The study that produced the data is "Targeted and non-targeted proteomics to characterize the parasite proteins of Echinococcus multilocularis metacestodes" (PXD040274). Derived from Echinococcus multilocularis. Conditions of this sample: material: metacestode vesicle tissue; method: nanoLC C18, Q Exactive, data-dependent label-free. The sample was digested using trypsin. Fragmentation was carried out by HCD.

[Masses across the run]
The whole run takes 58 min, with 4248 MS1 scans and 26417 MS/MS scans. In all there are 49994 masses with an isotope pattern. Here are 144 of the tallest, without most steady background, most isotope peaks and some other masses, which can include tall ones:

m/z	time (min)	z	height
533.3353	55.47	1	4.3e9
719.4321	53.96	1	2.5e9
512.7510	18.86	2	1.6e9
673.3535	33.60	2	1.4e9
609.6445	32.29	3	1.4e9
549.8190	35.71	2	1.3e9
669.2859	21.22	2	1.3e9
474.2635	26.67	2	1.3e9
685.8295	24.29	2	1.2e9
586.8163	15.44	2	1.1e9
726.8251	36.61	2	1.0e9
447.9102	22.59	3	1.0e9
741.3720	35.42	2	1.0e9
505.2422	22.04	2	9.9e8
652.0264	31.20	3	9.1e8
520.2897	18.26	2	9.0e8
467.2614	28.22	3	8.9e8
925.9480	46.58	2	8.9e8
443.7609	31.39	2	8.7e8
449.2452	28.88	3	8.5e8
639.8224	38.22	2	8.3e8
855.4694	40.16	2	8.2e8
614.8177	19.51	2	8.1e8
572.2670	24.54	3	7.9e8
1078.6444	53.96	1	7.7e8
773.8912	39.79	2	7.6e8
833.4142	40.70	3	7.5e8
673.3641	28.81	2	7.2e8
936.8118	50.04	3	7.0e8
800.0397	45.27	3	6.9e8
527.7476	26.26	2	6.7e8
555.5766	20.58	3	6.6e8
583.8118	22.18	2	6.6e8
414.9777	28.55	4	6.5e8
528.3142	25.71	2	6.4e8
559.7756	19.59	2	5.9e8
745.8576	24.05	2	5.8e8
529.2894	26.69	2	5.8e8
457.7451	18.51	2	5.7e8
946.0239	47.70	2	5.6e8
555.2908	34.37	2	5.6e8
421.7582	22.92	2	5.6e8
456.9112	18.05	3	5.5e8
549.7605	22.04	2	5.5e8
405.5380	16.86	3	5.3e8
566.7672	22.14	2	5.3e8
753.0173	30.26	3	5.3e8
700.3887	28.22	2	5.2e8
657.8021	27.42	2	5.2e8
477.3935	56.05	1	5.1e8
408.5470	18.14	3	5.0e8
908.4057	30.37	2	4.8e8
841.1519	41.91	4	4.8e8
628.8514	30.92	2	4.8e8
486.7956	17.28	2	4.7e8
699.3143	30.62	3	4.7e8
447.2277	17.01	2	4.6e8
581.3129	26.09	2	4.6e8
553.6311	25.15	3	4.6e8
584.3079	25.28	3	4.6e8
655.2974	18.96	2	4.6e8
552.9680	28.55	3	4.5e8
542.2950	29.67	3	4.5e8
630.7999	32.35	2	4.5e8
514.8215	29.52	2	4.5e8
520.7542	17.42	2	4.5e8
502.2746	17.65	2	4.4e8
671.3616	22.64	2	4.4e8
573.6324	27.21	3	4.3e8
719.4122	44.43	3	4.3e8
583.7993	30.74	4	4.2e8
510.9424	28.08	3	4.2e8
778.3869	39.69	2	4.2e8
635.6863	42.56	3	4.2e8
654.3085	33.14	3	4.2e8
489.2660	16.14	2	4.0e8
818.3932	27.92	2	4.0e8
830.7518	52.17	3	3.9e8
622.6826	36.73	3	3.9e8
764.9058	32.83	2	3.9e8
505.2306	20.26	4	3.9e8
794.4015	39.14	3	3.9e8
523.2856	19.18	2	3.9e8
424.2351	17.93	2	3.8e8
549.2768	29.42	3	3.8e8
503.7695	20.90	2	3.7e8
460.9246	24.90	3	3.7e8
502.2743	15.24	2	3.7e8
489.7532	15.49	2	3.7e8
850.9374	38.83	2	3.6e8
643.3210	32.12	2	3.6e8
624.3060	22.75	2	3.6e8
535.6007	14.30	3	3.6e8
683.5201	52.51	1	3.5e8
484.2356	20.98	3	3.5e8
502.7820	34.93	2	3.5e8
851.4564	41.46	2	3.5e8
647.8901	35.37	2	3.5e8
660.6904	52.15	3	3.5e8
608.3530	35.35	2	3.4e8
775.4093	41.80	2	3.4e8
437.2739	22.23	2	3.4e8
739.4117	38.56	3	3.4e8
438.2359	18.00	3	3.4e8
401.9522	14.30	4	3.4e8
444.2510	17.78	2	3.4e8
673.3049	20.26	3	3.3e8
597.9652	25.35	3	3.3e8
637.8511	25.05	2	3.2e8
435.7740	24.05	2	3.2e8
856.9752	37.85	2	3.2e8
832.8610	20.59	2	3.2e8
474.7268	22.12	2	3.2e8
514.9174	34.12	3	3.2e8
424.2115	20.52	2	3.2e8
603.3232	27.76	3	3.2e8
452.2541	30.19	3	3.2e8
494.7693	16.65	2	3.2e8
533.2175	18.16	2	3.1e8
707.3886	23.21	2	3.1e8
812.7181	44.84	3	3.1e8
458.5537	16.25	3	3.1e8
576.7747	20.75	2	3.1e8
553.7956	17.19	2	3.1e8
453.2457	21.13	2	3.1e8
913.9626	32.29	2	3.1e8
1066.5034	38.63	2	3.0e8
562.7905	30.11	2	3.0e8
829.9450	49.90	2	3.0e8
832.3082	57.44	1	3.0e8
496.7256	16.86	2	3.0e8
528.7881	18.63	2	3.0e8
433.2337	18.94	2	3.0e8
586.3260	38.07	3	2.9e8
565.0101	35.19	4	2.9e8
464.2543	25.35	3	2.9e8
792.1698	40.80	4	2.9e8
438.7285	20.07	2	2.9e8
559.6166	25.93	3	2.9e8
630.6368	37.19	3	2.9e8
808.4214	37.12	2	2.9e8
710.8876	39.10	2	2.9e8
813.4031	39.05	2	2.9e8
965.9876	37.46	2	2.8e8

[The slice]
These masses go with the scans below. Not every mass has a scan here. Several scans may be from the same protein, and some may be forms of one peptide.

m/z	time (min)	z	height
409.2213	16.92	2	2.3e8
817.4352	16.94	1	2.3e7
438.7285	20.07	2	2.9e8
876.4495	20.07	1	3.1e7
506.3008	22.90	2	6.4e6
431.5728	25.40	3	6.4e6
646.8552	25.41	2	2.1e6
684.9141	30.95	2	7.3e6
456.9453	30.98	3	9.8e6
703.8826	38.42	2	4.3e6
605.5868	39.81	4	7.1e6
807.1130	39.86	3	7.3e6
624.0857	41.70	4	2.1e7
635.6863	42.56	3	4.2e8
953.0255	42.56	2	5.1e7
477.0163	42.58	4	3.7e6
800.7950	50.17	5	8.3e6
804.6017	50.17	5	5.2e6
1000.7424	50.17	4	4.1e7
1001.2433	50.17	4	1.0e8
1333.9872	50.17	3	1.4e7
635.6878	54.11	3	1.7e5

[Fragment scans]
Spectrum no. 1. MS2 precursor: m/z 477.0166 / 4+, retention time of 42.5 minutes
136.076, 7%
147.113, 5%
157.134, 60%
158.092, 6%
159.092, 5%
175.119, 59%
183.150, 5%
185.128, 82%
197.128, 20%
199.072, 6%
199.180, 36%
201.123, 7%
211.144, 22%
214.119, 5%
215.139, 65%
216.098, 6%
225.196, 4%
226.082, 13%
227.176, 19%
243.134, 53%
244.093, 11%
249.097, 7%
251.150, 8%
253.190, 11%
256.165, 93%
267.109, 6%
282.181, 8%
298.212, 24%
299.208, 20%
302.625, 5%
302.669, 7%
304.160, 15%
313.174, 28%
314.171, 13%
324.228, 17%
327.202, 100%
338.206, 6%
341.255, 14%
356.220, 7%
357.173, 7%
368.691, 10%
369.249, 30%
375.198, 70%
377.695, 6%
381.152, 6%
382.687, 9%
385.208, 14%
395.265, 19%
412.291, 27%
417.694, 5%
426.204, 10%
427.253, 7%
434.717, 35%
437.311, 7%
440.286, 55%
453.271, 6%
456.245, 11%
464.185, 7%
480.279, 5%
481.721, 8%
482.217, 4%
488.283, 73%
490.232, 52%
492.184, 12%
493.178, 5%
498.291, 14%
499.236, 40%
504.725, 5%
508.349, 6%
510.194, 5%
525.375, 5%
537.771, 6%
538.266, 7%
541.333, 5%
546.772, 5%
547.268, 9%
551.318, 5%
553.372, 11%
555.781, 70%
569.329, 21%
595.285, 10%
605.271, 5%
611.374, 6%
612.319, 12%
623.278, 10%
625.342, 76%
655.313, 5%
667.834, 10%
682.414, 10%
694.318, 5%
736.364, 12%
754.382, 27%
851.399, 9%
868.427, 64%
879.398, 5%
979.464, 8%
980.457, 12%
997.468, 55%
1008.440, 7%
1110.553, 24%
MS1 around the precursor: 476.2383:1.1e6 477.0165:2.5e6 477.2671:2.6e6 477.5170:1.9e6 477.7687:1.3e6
Match: IALAALEILENEHLAER
Estimated confidence: high, 99%
Source protein: Ornithine aminotransferase (EmuJ_001032200, U6I0U1)
Interpreted peaks:
157.134 a2
158.092 y1-NH3
175.119 y1
185.128 b2
199.180 internal-IL-CO
215.139 internal-LE-CO
216.098 internal-EN-CO
226.082 internal-EN-H2O
227.176 internal-IL
243.134 internal-LE
244.093 internal-EN
249.097 internal-EH-H2O
251.150 internal-HL
256.165 internal-ALA
267.109 internal-EH
298.212 b3
304.160 y2
313.174 y5++
314.171 internal-ALE
327.202 internal-ALAA
338.206 internal-LEI-H2O
341.255 a4
356.220 internal-LEI
368.691 y6-H2O++
369.249 b4
375.198 y3
377.695 y6++
381.152 internal-NEH
385.208 internal-AALE
412.291 a5
426.204 y7-NH3++
427.253 internal-ALEI
434.717 y7++
440.286 b5
488.283 y4
490.232 y8-H2O++
499.236 y8++
510.194 internal-ENEH
525.375 a6
546.772 y9-H2O++
547.268 y9-NH3++
553.372 b6
555.781 y9++
612.319 y10++
625.342 y5
667.834 y11-H2O++
682.414 b7
754.382 y6
851.399 y7-NH3
868.427 y7
979.464 y8-H2O
997.468 y8
1110.553 y9

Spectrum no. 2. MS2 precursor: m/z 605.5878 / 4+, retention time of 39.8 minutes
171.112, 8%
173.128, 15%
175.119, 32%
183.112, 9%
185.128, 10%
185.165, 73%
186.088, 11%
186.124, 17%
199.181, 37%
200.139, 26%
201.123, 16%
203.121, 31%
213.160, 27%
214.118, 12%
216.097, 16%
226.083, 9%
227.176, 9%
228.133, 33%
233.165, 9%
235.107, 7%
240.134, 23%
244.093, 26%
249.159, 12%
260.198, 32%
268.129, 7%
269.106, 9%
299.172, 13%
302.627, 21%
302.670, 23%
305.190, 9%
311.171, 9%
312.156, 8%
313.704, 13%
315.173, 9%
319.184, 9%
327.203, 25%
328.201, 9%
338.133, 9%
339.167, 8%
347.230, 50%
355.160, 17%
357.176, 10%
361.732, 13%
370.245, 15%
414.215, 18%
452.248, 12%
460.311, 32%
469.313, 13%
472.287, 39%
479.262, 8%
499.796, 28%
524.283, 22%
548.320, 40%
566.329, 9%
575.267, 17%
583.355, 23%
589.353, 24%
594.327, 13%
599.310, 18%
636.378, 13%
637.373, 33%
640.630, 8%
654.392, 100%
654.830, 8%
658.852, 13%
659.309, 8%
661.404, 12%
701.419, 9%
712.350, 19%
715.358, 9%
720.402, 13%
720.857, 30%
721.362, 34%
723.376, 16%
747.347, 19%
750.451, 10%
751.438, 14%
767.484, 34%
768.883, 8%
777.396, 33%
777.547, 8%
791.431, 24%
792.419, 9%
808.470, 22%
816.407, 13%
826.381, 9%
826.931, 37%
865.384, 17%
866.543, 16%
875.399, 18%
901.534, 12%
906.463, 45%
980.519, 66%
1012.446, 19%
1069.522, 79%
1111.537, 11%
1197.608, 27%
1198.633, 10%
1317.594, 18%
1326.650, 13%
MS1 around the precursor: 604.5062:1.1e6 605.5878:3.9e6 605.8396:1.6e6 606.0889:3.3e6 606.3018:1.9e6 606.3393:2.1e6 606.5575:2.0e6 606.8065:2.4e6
Match: GKGLLNAIVINEKYDAMEISLK
Estimated confidence: high, 99%
Source protein: Ornithine aminotransferase (EmuJ_001032200, U6I0U1)
Interpreted peaks:
171.112 internal-GL
173.128 internal-IS-CO
183.112 internal-IS-H2O
185.128 internal-AI
185.165 internal-IV-CO
186.088 internal-NA
186.124 b2
199.181 internal-LL-CO
200.139 internal-LN-CO
201.123 internal-IS
213.160 internal-IV
216.097 internal-NE-CO
226.083 internal-NE-H2O
227.176 internal-LL
228.133 internal-LN
244.093 internal-NE
260.198 y2
299.172 internal-LNA
319.184 b7-NH3++
327.203 internal-VIN
339.167 internal-INE-H2O
347.230 y3
357.176 internal-INE
460.311 y4
469.313 b5
566.329 b6-NH3
583.355 b6
589.353 y5
599.310 y10++
636.378 b7-H2O
637.373 b7-NH3
654.392 b7
654.830 y11-H2O++
712.350 y12-NH3++
720.402 y6
720.857 y12++
721.362 y12++ M+1
750.451 b8-NH3
767.484 b8
768.883 y13-NH3++
777.396 y13++
791.431 y7
826.931 y14++
866.543 b9
906.463 y8
980.519 b18++
1069.522 y9
1197.608 y10
1326.650 y11

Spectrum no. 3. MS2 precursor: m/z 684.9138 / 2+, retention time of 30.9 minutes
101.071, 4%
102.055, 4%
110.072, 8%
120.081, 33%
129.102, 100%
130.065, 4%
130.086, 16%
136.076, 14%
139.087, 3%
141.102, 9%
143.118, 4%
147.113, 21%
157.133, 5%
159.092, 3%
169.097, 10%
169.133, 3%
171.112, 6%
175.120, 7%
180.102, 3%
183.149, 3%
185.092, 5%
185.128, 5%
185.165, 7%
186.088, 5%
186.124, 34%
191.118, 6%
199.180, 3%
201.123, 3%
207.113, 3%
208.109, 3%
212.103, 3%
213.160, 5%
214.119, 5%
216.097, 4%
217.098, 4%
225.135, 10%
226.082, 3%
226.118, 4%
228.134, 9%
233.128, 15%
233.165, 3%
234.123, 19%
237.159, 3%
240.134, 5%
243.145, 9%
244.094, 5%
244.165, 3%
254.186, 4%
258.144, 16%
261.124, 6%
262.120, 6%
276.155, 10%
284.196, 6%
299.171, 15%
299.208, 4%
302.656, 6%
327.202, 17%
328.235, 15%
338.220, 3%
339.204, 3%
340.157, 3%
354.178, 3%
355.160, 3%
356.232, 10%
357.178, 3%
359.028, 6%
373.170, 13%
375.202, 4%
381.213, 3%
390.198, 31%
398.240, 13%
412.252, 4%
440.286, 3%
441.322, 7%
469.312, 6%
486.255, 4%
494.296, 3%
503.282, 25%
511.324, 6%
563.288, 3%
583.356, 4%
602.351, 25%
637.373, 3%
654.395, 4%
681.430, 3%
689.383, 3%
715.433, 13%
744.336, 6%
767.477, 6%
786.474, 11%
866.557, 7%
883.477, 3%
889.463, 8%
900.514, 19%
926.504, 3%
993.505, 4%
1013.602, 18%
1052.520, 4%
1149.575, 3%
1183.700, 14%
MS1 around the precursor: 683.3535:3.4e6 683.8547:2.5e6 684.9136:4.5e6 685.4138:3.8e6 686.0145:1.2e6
Against scan 2, this peptide measures about 1050.51 Da lighter. Shared peaks include that scan's b2, b5, b6, b7 and b8.
Match: GKGLLNAIVINEK
Estimated confidence: high, 99%
Source protein: Ornithine aminotransferase (EmuJ_001032200, U6I0U1)
Interpreted peaks:
102.055 immonium E
129.102 y1-H2O
130.086 y1-NH3
143.118 internal-GL-CO
147.113 y1
157.133 internal-AI-CO
169.097 b2-NH3
171.112 internal-GL
185.128 internal-AI
185.165 internal-IV-CO
186.088 internal-NA
186.124 b2
213.160 internal-IV
216.097 internal-NE-CO
225.135 b3-H2O
226.082 internal-NE-H2O
226.118 b3-NH3
228.134 internal-LN
243.145 b3
244.094 internal-NE
258.144 y2-H2O
276.155 y2
284.196 internal-GLL
299.171 internal-LNA
299.208 internal-KGL
327.202 internal-VIN
328.235 a4
338.220 b4-H2O
339.204 b4-NH3
356.232 b4
357.178 internal-INE
373.170 y3-NH3
390.198 y3
398.240 internal-GLLN
440.286 internal-IVIN
441.322 a5
469.312 b5
486.255 y4-NH3
503.282 y4
583.356 b6
602.351 y5
637.373 b7-NH3
654.395 b7
715.433 y6
767.477 b8
786.474 y7
900.514 y8
1013.602 y9
1183.700 y11

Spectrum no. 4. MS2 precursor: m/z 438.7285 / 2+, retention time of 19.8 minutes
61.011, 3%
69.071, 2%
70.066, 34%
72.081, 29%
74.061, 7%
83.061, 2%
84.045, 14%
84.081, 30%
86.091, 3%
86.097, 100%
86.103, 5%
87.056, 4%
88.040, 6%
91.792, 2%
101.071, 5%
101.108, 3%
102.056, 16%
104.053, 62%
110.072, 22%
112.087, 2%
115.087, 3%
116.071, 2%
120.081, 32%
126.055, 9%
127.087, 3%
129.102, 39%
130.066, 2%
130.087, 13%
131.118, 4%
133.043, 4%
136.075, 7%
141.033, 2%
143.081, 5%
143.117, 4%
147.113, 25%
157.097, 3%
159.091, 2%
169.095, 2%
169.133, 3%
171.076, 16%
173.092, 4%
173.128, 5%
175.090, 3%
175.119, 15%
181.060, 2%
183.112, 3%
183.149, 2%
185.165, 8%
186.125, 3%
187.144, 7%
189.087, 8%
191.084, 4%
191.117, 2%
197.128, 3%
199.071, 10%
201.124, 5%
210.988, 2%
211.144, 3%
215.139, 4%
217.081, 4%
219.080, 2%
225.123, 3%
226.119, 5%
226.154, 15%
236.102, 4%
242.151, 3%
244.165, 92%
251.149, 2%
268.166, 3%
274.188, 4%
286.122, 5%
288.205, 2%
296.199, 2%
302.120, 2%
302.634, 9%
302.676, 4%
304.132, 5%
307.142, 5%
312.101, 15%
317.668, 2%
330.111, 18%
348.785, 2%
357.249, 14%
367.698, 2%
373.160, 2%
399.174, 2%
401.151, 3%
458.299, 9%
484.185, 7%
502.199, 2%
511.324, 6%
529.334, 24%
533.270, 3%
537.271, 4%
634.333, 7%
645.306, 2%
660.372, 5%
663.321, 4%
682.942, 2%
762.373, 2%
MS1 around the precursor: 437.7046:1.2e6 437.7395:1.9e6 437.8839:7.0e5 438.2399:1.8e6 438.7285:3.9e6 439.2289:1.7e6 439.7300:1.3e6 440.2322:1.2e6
Match: ESMATLPK
Estimated confidence: high, 99%
Source protein: Ornithine aminotransferase (EmuJ_001032200, U6I0U1)
Interpreted peaks:
70.066 immonium P
74.061 immonium T
84.045 immonium E-H2O
84.081 immonium K-NH3
86.097 immonium L/I
101.108 immonium K
102.056 a1
104.053 immonium M
129.102 y1-H2O
130.087 y1-NH3
147.113 y1
173.092 internal-AT
183.149 internal-LP-CO
187.144 internal-TL-CO
189.087 a2
191.084 internal-SM-CO
197.128 internal-TL-H2O
199.071 b2-H2O
211.144 internal-LP
215.139 internal-TL
217.081 b2
219.080 internal-SM
226.154 y2-H2O
244.165 y2
286.122 internal-MAT-H2O
304.132 internal-MAT
330.111 b3-H2O
357.249 y3
401.151 b4-H2O
458.299 y4
502.199 b5-H2O
511.324 y5-H2O
529.334 y5
660.372 y6

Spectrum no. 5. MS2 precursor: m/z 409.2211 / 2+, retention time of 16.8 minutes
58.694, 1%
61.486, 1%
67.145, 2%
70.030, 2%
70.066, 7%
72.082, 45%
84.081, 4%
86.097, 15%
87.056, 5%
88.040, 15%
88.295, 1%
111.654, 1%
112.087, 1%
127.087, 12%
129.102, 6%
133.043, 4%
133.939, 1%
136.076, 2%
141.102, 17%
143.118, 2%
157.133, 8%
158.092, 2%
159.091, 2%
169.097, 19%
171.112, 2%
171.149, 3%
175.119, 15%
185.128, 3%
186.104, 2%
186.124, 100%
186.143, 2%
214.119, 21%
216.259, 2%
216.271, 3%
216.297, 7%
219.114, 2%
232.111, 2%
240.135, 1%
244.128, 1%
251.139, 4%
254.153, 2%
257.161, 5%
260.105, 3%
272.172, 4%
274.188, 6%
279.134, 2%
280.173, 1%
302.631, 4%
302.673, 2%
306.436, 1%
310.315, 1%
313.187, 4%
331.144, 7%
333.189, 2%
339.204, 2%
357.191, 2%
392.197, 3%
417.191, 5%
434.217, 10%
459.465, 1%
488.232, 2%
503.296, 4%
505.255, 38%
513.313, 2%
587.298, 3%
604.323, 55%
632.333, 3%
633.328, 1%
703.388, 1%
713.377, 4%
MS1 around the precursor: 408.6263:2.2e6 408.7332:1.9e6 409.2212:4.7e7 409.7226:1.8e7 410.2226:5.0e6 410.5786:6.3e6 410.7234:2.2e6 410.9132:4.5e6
Match: NVVAC[Carbamidomethyl]VR
Estimated confidence: high, 99%
Source protein: Ornithine aminotransferase (EmuJ_001032200, U6I0U1)
Interpreted peaks:
72.082 immonium V
87.056 a1
112.087 immonium R-NH3
133.043 immonium C(cam)
143.118 internal-VA-CO
158.092 y1-NH3
171.112 internal-VA
175.119 y1
186.124 a2
214.119 b2
232.111 internal-C[Carbamidomethyl]V-CO
257.161 y2-NH3
260.105 internal-C[Carbamidomethyl]V
274.188 y2
313.187 b3
331.144 internal-VAC[Carbamidomethyl]
417.191 y3-NH3
434.217 y3
488.232 y4-NH3
505.255 y4
587.298 y5-NH3
604.323 y5
703.388 y6

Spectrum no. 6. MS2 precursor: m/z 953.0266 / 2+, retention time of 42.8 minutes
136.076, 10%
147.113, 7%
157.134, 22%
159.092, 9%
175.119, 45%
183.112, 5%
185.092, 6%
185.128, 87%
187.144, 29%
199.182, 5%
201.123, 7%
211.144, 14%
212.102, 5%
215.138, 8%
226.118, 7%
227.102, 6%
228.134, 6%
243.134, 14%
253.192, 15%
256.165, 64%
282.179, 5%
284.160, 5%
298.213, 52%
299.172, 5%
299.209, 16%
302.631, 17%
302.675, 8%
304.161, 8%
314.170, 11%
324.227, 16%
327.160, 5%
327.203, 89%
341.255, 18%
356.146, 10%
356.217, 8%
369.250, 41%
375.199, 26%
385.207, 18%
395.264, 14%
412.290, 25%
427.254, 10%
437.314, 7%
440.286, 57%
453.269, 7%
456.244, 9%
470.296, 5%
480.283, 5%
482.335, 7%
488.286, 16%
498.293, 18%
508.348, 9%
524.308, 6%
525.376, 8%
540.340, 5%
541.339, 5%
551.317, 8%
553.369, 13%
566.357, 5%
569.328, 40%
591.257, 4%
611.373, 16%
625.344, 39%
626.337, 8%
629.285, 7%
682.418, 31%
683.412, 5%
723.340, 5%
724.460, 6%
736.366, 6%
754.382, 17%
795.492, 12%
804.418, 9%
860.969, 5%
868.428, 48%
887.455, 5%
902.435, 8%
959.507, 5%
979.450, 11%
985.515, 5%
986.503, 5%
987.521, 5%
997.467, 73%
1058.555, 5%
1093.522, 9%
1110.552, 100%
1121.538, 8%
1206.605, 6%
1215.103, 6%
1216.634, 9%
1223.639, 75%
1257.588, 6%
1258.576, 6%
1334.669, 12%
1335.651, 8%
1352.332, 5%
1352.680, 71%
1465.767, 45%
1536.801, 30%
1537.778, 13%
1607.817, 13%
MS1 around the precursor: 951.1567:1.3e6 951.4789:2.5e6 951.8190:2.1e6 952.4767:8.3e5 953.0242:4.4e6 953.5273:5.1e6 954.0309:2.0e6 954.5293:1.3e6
The same neutral mass as scan 1, at another charge and at about the same time. Shared peaks include that scan's y2, y3, y4, y5, y6, y7, y8 and y9.
Match: IALAALEILENEHLAER
Estimated confidence: high, 99%
Source protein: Ornithine aminotransferase (EmuJ_001032200, U6I0U1)
Interpreted peaks:
157.134 a2
175.119 y1
185.128 b2
215.138 internal-LE-CO
243.134 internal-LE
256.165 internal-ALA
298.213 b3
304.161 y2
314.170 internal-ALE
327.203 internal-ALAA
341.255 a4
356.217 internal-LEI
369.250 b4
375.199 y3
385.207 internal-AALE
412.290 a5
427.254 internal-ALEI
440.286 b5
488.286 y4
525.376 a6
553.369 b6
625.344 y5
682.418 b7
736.366 y6-H2O
754.382 y6
795.492 b8
804.418 y14++
860.969 y15++
868.428 y7
979.450 y8-H2O
997.467 y8
1093.522 y9-NH3
1110.552 y9
1206.605 y10-NH3
1223.639 y10
1334.669 y11-H2O
1335.651 y11-NH3
1352.680 y11
1465.767 y12
1536.801 y13

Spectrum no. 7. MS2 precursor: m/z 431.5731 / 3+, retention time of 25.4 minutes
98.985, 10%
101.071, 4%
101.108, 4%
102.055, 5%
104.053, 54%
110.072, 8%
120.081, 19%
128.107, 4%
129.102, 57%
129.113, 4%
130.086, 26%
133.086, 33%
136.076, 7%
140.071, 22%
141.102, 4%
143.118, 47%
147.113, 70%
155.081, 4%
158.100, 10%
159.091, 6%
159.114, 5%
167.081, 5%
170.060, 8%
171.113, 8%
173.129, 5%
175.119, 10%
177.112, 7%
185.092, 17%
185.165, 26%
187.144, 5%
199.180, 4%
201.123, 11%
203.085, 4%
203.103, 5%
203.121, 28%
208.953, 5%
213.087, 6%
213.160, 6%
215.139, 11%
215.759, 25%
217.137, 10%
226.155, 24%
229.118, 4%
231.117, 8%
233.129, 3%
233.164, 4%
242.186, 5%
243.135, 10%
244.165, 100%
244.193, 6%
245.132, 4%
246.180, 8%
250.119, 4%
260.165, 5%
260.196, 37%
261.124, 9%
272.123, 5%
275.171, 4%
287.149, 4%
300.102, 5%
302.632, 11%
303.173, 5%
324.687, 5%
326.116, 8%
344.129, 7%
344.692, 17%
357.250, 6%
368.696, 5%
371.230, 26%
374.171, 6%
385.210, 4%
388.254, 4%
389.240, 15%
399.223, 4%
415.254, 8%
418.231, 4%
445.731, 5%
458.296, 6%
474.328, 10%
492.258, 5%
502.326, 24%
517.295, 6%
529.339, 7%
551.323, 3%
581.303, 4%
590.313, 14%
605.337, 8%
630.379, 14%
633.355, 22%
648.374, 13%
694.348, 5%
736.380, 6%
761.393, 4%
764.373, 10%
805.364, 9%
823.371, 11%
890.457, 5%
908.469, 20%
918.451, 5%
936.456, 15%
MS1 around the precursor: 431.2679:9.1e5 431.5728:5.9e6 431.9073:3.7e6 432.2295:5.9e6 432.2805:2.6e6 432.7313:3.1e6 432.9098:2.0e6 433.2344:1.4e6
Against scan 4, the neutral mass is about 416.26 Da heavier. Shared peaks include that scan's y1, y2, y3, y4 and y5.
Match: IFRESMATLPK
Estimated confidence: high, 99%
Source protein: Ornithine aminotransferase (EmuJ_001032200, U6I0U1)
Interpreted peaks:
101.108 immonium K
102.055 immonium E
104.053 immonium M
120.081 immonium F
129.102 y1-H2O
129.113 immonium R
130.086 y1-NH3
147.113 y1
226.155 y2-H2O
233.164 a2
244.165 y2
357.250 y3
458.296 y4
529.339 y5
581.303 y10-H2O++
590.313 y10++
736.380 a6
764.373 b6
908.469 a8
918.451 b8-H2O
936.456 b8

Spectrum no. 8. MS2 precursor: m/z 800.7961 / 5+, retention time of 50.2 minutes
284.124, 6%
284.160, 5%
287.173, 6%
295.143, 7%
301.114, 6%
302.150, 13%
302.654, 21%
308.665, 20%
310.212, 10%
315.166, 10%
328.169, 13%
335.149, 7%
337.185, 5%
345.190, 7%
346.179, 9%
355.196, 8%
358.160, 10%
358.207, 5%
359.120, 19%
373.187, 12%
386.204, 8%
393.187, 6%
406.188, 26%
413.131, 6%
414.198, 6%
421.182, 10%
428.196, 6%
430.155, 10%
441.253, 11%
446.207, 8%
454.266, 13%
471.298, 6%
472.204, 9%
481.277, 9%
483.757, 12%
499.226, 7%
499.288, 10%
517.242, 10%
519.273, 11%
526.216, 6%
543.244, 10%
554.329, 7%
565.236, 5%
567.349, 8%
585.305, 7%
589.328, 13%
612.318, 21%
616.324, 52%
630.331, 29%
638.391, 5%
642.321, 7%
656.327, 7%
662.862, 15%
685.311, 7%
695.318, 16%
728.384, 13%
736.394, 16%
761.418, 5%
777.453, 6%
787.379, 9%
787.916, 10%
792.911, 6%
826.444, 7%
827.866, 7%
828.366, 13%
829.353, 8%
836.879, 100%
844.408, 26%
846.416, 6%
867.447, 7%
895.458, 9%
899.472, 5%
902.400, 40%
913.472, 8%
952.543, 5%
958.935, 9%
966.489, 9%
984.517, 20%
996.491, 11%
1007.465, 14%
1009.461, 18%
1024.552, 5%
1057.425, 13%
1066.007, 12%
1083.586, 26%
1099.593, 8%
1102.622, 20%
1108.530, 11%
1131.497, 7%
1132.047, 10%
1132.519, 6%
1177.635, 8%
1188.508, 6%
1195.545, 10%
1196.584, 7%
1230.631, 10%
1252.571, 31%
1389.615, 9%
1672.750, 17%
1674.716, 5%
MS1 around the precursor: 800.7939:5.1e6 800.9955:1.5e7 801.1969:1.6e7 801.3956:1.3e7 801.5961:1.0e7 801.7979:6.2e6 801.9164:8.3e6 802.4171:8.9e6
Match: ALSGGLMPVSAVLANDEIMLTIMPGEHGSTYGGNPLAC[Carbamidomethyl]R
Estimated confidence: high, 99%
Source protein: Ornithine aminotransferase (EmuJ_001032200, U6I0U1)
Interpreted peaks:
284.124 internal-PGE
284.160 internal-PVS
301.114 internal-AND
302.150 internal-GLM
308.665 y5++
315.166 internal-LSGG
328.169 internal-MPV
335.149 y2
346.179 internal-MLT
355.196 internal-PVSA
358.160 internal-DEI
358.207 a5
359.120 internal-NDE
386.204 b5
406.188 y3
414.198 y8-NH3++
421.182 internal-PGEH
430.155 internal-ANDE
441.253 internal-LMPV
454.266 internal-PVSAV
472.204 internal-NDEI
481.277 b6-H2O
499.288 b6
519.273 y4
565.236 internal-PGEHGS
567.349 internal-PVSAVL
612.318 b7-H2O
616.324 y5
630.331 b7
695.318 y13++
787.379 y7
826.444 b9
827.866 y16-H2O++
828.366 y16-NH3++
836.879 y16++
844.408 y8
895.458 b10-H2O
902.400 y17++
913.472 b10
958.935 y18++
984.517 b11
1007.465 y9
1009.461 y19++
1066.007 y20++
1083.586 b12
1108.530 y10
1195.545 y11
1252.571 y12
1389.615 y13
1672.750 y16

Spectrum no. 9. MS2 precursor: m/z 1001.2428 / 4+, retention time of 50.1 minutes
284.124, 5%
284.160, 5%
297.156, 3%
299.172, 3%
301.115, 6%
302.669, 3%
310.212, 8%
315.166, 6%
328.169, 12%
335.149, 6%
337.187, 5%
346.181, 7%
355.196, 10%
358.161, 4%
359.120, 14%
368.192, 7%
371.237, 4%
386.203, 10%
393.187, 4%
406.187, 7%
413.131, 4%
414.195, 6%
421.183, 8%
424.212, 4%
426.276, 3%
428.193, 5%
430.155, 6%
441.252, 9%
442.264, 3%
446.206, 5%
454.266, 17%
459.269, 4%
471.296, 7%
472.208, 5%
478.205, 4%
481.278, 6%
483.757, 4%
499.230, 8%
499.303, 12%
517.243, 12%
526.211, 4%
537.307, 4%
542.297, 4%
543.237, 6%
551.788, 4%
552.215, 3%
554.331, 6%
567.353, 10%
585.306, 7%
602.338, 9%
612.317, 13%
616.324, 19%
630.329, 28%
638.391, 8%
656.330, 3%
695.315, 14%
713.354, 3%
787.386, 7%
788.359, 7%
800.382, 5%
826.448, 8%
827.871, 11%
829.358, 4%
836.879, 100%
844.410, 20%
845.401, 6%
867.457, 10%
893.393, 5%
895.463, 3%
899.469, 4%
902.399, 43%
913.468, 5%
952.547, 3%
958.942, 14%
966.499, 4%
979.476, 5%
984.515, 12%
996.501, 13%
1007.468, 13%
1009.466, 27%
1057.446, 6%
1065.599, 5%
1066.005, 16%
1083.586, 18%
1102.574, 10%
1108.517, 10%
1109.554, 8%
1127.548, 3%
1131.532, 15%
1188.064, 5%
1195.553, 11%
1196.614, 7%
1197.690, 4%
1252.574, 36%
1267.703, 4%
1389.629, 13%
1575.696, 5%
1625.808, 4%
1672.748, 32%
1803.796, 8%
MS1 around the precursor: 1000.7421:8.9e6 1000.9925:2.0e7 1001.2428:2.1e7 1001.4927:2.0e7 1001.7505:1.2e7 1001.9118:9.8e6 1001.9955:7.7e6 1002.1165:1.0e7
Match: ALSGGLMPVSAVLANDEIMLTIMPGEHGSTYGGNPLAC[Carbamidomethyl]R isolated at M+2
Estimated confidence: fairly high, 95%
Source protein: Ornithine aminotransferase (EmuJ_001032200, U6I0U1)
Interpreted peaks:
284.124 internal-PGE
284.160 internal-PVS
299.172 internal-LAN
301.115 internal-AND
315.166 internal-LSGG
328.169 internal-MPV
335.149 y2
346.181 internal-MLT
355.196 internal-PVSA
358.161 internal-DEI
359.120 internal-NDE
368.192 b5-H2O
386.203 b5
406.187 y3
414.195 y8-NH3++
421.183 internal-PGEH
430.155 internal-ANDE
441.252 internal-LMPV
454.266 internal-PVSAV
478.205 internal-PGEHG
481.278 b6-H2O
567.353 internal-PVSAVL
612.317 b7-H2O
616.324 y5
630.329 b7
695.315 y13++
787.386 y7
788.359 y15++
826.448 b9
827.871 y16-H2O++
836.879 y16++
844.410 y8
893.393 y17-H2O++
895.463 b10-H2O
902.399 y17++
958.942 y18++
966.499 b11-H2O
984.515 b11
1007.468 y9
1009.466 y19++
1066.005 y20++
1083.586 b12
1108.517 y10
1131.532 y21++
1188.064 y22++
1195.553 y11
1252.574 y12
1267.703 b14
1389.629 y13
1575.696 y15
1625.808 b17
1672.748 y16
1803.796 y17

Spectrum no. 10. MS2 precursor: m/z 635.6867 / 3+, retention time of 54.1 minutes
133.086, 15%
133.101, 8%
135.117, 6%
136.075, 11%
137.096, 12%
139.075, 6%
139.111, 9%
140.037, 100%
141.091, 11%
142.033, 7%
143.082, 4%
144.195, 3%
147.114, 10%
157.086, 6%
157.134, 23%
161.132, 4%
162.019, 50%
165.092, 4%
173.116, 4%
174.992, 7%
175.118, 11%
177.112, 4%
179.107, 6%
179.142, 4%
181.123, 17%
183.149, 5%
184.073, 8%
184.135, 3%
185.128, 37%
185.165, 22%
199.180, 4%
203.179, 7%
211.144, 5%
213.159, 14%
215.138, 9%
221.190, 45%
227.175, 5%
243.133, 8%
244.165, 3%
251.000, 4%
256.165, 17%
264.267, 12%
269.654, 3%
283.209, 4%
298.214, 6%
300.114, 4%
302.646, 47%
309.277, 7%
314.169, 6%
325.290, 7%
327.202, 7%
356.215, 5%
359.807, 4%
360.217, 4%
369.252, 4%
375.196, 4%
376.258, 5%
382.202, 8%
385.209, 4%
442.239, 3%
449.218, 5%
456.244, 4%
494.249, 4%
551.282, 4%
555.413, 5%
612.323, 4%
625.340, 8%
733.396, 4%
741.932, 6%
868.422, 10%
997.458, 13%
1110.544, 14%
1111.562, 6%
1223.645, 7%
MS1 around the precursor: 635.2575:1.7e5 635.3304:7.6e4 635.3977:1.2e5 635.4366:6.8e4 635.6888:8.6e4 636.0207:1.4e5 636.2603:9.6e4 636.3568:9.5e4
Same neutral mass as scan 6, in a different charge state, but 11 min later. Recurring here: that scan's b4, y1, y3, y5, y7, y8, y9 and y10.
Match: IALAALEILENEHLAER
Estimated confidence: high, 99%
Source protein: Ornithine aminotransferase (EmuJ_001032200, U6I0U1)
Interpreted peaks:
157.134 a2
175.118 y1
185.128 b2
298.214 b3
369.252 b4
375.196 y3
612.323 y10++
625.340 y5
733.396 y12++
868.422 y7
997.458 y8
1110.544 y9
1223.645 y10

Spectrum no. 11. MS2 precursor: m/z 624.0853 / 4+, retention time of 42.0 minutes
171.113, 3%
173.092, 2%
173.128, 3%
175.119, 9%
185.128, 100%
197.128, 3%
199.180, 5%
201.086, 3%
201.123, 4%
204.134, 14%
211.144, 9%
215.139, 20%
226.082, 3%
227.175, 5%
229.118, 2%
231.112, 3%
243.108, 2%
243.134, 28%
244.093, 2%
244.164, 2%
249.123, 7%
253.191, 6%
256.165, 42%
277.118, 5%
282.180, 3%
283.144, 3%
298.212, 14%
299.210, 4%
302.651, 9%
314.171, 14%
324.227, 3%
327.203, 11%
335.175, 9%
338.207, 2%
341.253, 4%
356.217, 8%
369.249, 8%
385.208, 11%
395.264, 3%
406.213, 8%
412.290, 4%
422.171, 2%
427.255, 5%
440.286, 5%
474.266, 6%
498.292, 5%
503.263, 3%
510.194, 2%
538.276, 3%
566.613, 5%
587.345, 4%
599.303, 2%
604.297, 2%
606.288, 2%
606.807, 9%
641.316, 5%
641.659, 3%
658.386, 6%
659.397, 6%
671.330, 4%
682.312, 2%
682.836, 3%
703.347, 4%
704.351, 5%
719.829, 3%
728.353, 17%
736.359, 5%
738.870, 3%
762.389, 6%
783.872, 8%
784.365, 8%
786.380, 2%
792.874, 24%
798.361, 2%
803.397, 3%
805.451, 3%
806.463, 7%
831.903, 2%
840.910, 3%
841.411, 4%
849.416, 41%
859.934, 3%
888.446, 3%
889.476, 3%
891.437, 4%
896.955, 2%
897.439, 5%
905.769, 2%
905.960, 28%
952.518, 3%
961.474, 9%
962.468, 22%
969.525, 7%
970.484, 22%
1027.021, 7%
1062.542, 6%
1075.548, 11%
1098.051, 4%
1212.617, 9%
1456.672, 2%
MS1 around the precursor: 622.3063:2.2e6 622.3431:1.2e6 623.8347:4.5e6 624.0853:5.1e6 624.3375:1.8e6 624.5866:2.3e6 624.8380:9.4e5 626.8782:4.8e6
Match: IALAALEILENEHLAERAEAMGK isolated at M+1
Estimated confidence: high, 99%
Source protein: Ornithine aminotransferase (EmuJ_001032200, U6I0U1)
Interpreted peaks:
173.092 internal-AE-CO
185.128 b2
199.180 internal-IL-CO
201.086 internal-AE
204.134 y2
215.139 internal-LE-CO
226.082 internal-EN-H2O
227.175 internal-IL
243.134 internal-LE
244.093 internal-EN
256.165 internal-ALA
298.212 b3
314.171 internal-ALE
327.203 internal-ALAA
335.175 y3
338.207 internal-LEI-H2O
341.253 a4
356.217 internal-LEI
369.249 b4
385.208 internal-AALE
406.213 y4
412.290 a5
427.255 internal-ALEI
440.286 b5
510.194 internal-ENEH
538.276 y10++
566.613 y15+++
606.288 y6
606.807 y11++
671.330 y12++
719.829 y13-NH3++
728.353 y13++
762.389 y7
783.872 y14-H2O++
784.365 y14-NH3++
792.874 y14++
840.910 y15-NH3++
841.411 y15-NH3++ M+1
849.416 y15++
891.437 y8
896.955 y16-H2O++
897.439 y16-NH3++
905.960 y16++
961.474 y17-H2O++
962.468 y9
970.484 y17++
1027.021 y18++
1062.542 y19++
1075.548 y10
1098.051 y20++
1212.617 y11

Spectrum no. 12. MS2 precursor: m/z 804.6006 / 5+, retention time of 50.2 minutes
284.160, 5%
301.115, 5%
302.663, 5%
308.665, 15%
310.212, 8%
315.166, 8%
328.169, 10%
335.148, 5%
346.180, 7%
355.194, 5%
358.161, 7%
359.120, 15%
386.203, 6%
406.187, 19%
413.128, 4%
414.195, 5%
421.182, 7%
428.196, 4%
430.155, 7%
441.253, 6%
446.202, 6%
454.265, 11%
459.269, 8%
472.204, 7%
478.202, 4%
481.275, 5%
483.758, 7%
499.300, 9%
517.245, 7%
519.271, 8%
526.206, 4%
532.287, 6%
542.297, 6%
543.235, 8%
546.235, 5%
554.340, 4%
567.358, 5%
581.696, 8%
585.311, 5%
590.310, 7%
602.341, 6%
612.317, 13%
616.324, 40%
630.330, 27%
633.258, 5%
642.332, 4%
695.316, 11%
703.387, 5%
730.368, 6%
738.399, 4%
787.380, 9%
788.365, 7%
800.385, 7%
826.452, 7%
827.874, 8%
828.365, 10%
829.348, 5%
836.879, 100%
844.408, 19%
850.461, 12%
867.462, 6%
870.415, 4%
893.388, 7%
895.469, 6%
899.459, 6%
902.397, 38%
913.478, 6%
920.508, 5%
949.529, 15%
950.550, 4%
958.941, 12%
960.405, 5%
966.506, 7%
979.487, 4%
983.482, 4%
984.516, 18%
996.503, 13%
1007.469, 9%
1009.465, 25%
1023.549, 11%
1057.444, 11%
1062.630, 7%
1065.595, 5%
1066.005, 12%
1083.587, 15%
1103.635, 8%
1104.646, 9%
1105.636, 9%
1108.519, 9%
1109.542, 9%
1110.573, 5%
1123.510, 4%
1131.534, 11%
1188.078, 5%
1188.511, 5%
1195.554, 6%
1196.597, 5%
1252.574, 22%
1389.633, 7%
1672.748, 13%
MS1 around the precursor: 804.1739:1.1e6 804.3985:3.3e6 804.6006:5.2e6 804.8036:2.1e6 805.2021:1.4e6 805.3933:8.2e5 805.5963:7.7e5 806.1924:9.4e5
Match: ALSGGLMPVSAVLANDEIM[Oxidation]LTIMPGEHGSTYGGNPLAC[Carbamidomethyl]R isolated at M+3
Estimated confidence: fairly high, 85%
Close rivals: ALSGGLMPVSAVLAN[Deamidated]DEIM[Oxidation]LTIMPGEHGSTYGGNPLAC[Carbamidomethyl]R isolated at M+2 - very low, 5%
Deamidation and a 13C precursor both add about 1 Da.
Source protein: Ornithine aminotransferase (EmuJ_001032200, U6I0U1)
Interpreted peaks for the first candidate:
284.160 internal-PVS
301.115 internal-AND
308.665 y5++
315.166 internal-LSGG
328.169 internal-MPV
335.148 y2
346.180 internal-TIM
358.161 internal-DEI
359.120 internal-NDE
386.203 b5
406.187 y3
414.195 y8-NH3++
421.182 internal-PGEH
430.155 internal-ANDE
441.253 internal-LMPV
454.265 internal-PVSAV
472.204 internal-NDEI
478.202 internal-PGEHG
481.275 b6-H2O
519.271 y4
612.317 b7-H2O
616.324 y5
630.330 b7
695.316 y13++
730.368 y6
787.380 y7
800.385 precursor-H2O^5
826.452 b9
827.874 y16-H2O++
828.365 y16-NH3++
836.879 y16++
844.408 y8
893.388 y17-H2O++
895.469 b10-H2O
902.397 y17++
913.478 b10
958.941 y18++
966.506 b11-H2O
984.516 b11
1007.469 y9
1009.465 y19++
1066.005 y20++
1083.587 b12
1108.519 y10
1195.554 y11
1252.574 y12
1389.633 y13
1672.748 y16

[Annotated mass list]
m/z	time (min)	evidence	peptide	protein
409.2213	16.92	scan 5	NVVAC[Carbamidomethyl]VR	Ornithine aminotransferase (U6I0U1)
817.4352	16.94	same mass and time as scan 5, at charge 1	NVVAC[Carbamidomethyl]VR	Ornithine aminotransferase (U6I0U1)
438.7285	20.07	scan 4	ESMATLPK	Ornithine aminotransferase (U6I0U1)
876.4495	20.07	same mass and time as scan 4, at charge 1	ESMATLPK	Ornithine aminotransferase (U6I0U1)
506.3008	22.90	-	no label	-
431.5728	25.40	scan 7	IFRESMATLPK	Ornithine aminotransferase (U6I0U1)
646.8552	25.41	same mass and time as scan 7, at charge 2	IFRESMATLPK	Ornithine aminotransferase (U6I0U1)
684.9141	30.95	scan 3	GKGLLNAIVINEK	Ornithine aminotransferase (U6I0U1)
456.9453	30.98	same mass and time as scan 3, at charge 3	GKGLLNAIVINEK	Ornithine aminotransferase (U6I0U1)
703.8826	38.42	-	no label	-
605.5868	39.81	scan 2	GKGLLNAIVINEKYDAMEISLK	Ornithine aminotransferase (U6I0U1)
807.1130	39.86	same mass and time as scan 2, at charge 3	GKGLLNAIVINEKYDAMEISLK	Ornithine aminotransferase (U6I0U1)
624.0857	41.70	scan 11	IALAALEILENEHLAERAEAMGK isolated at M+1	Ornithine aminotransferase (U6I0U1)
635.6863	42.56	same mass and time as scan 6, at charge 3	IALAALEILENEHLAER	Ornithine aminotransferase (U6I0U1)
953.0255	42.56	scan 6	IALAALEILENEHLAER	Ornithine aminotransferase (U6I0U1)
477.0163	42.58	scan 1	IALAALEILENEHLAER	Ornithine aminotransferase (U6I0U1)
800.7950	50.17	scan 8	ALSGGLMPVSAVLANDEIMLTIMPGEHGSTYGGNPLAC[Carbamidomethyl]R	Ornithine aminotransferase (U6I0U1)
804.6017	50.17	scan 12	ALSGGLMPVSAVLANDEIM[Oxidation]LTIMPGEHGSTYGGNPLAC[Carbamidomethyl]R isolated at M+3	Ornithine aminotransferase (U6I0U1)
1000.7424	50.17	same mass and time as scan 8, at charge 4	ALSGGLMPVSAVLANDEIMLTIMPGEHGSTYGGNPLAC[Carbamidomethyl]R	Ornithine aminotransferase (U6I0U1)
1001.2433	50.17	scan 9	ALSGGLMPVSAVLANDEIMLTIMPGEHGSTYGGNPLAC[Carbamidomethyl]R isolated at M+2	Ornithine aminotransferase (U6I0U1)
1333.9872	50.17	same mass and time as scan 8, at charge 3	ALSGGLMPVSAVLANDEIMLTIMPGEHGSTYGGNPLAC[Carbamidomethyl]R	Ornithine aminotransferase (U6I0U1)
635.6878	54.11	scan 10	IALAALEILENEHLAER	Ornithine aminotransferase (U6I0U1)

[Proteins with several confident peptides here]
- Scans 1, 2, 3, 4, 5, 6, 7, 8, 9, 10, 11 and 12: 8 peptides of Ornithine aminotransferase (EmuJ_001032200, U6I0U1). These scans cover residues 265-366 of its 412 residues.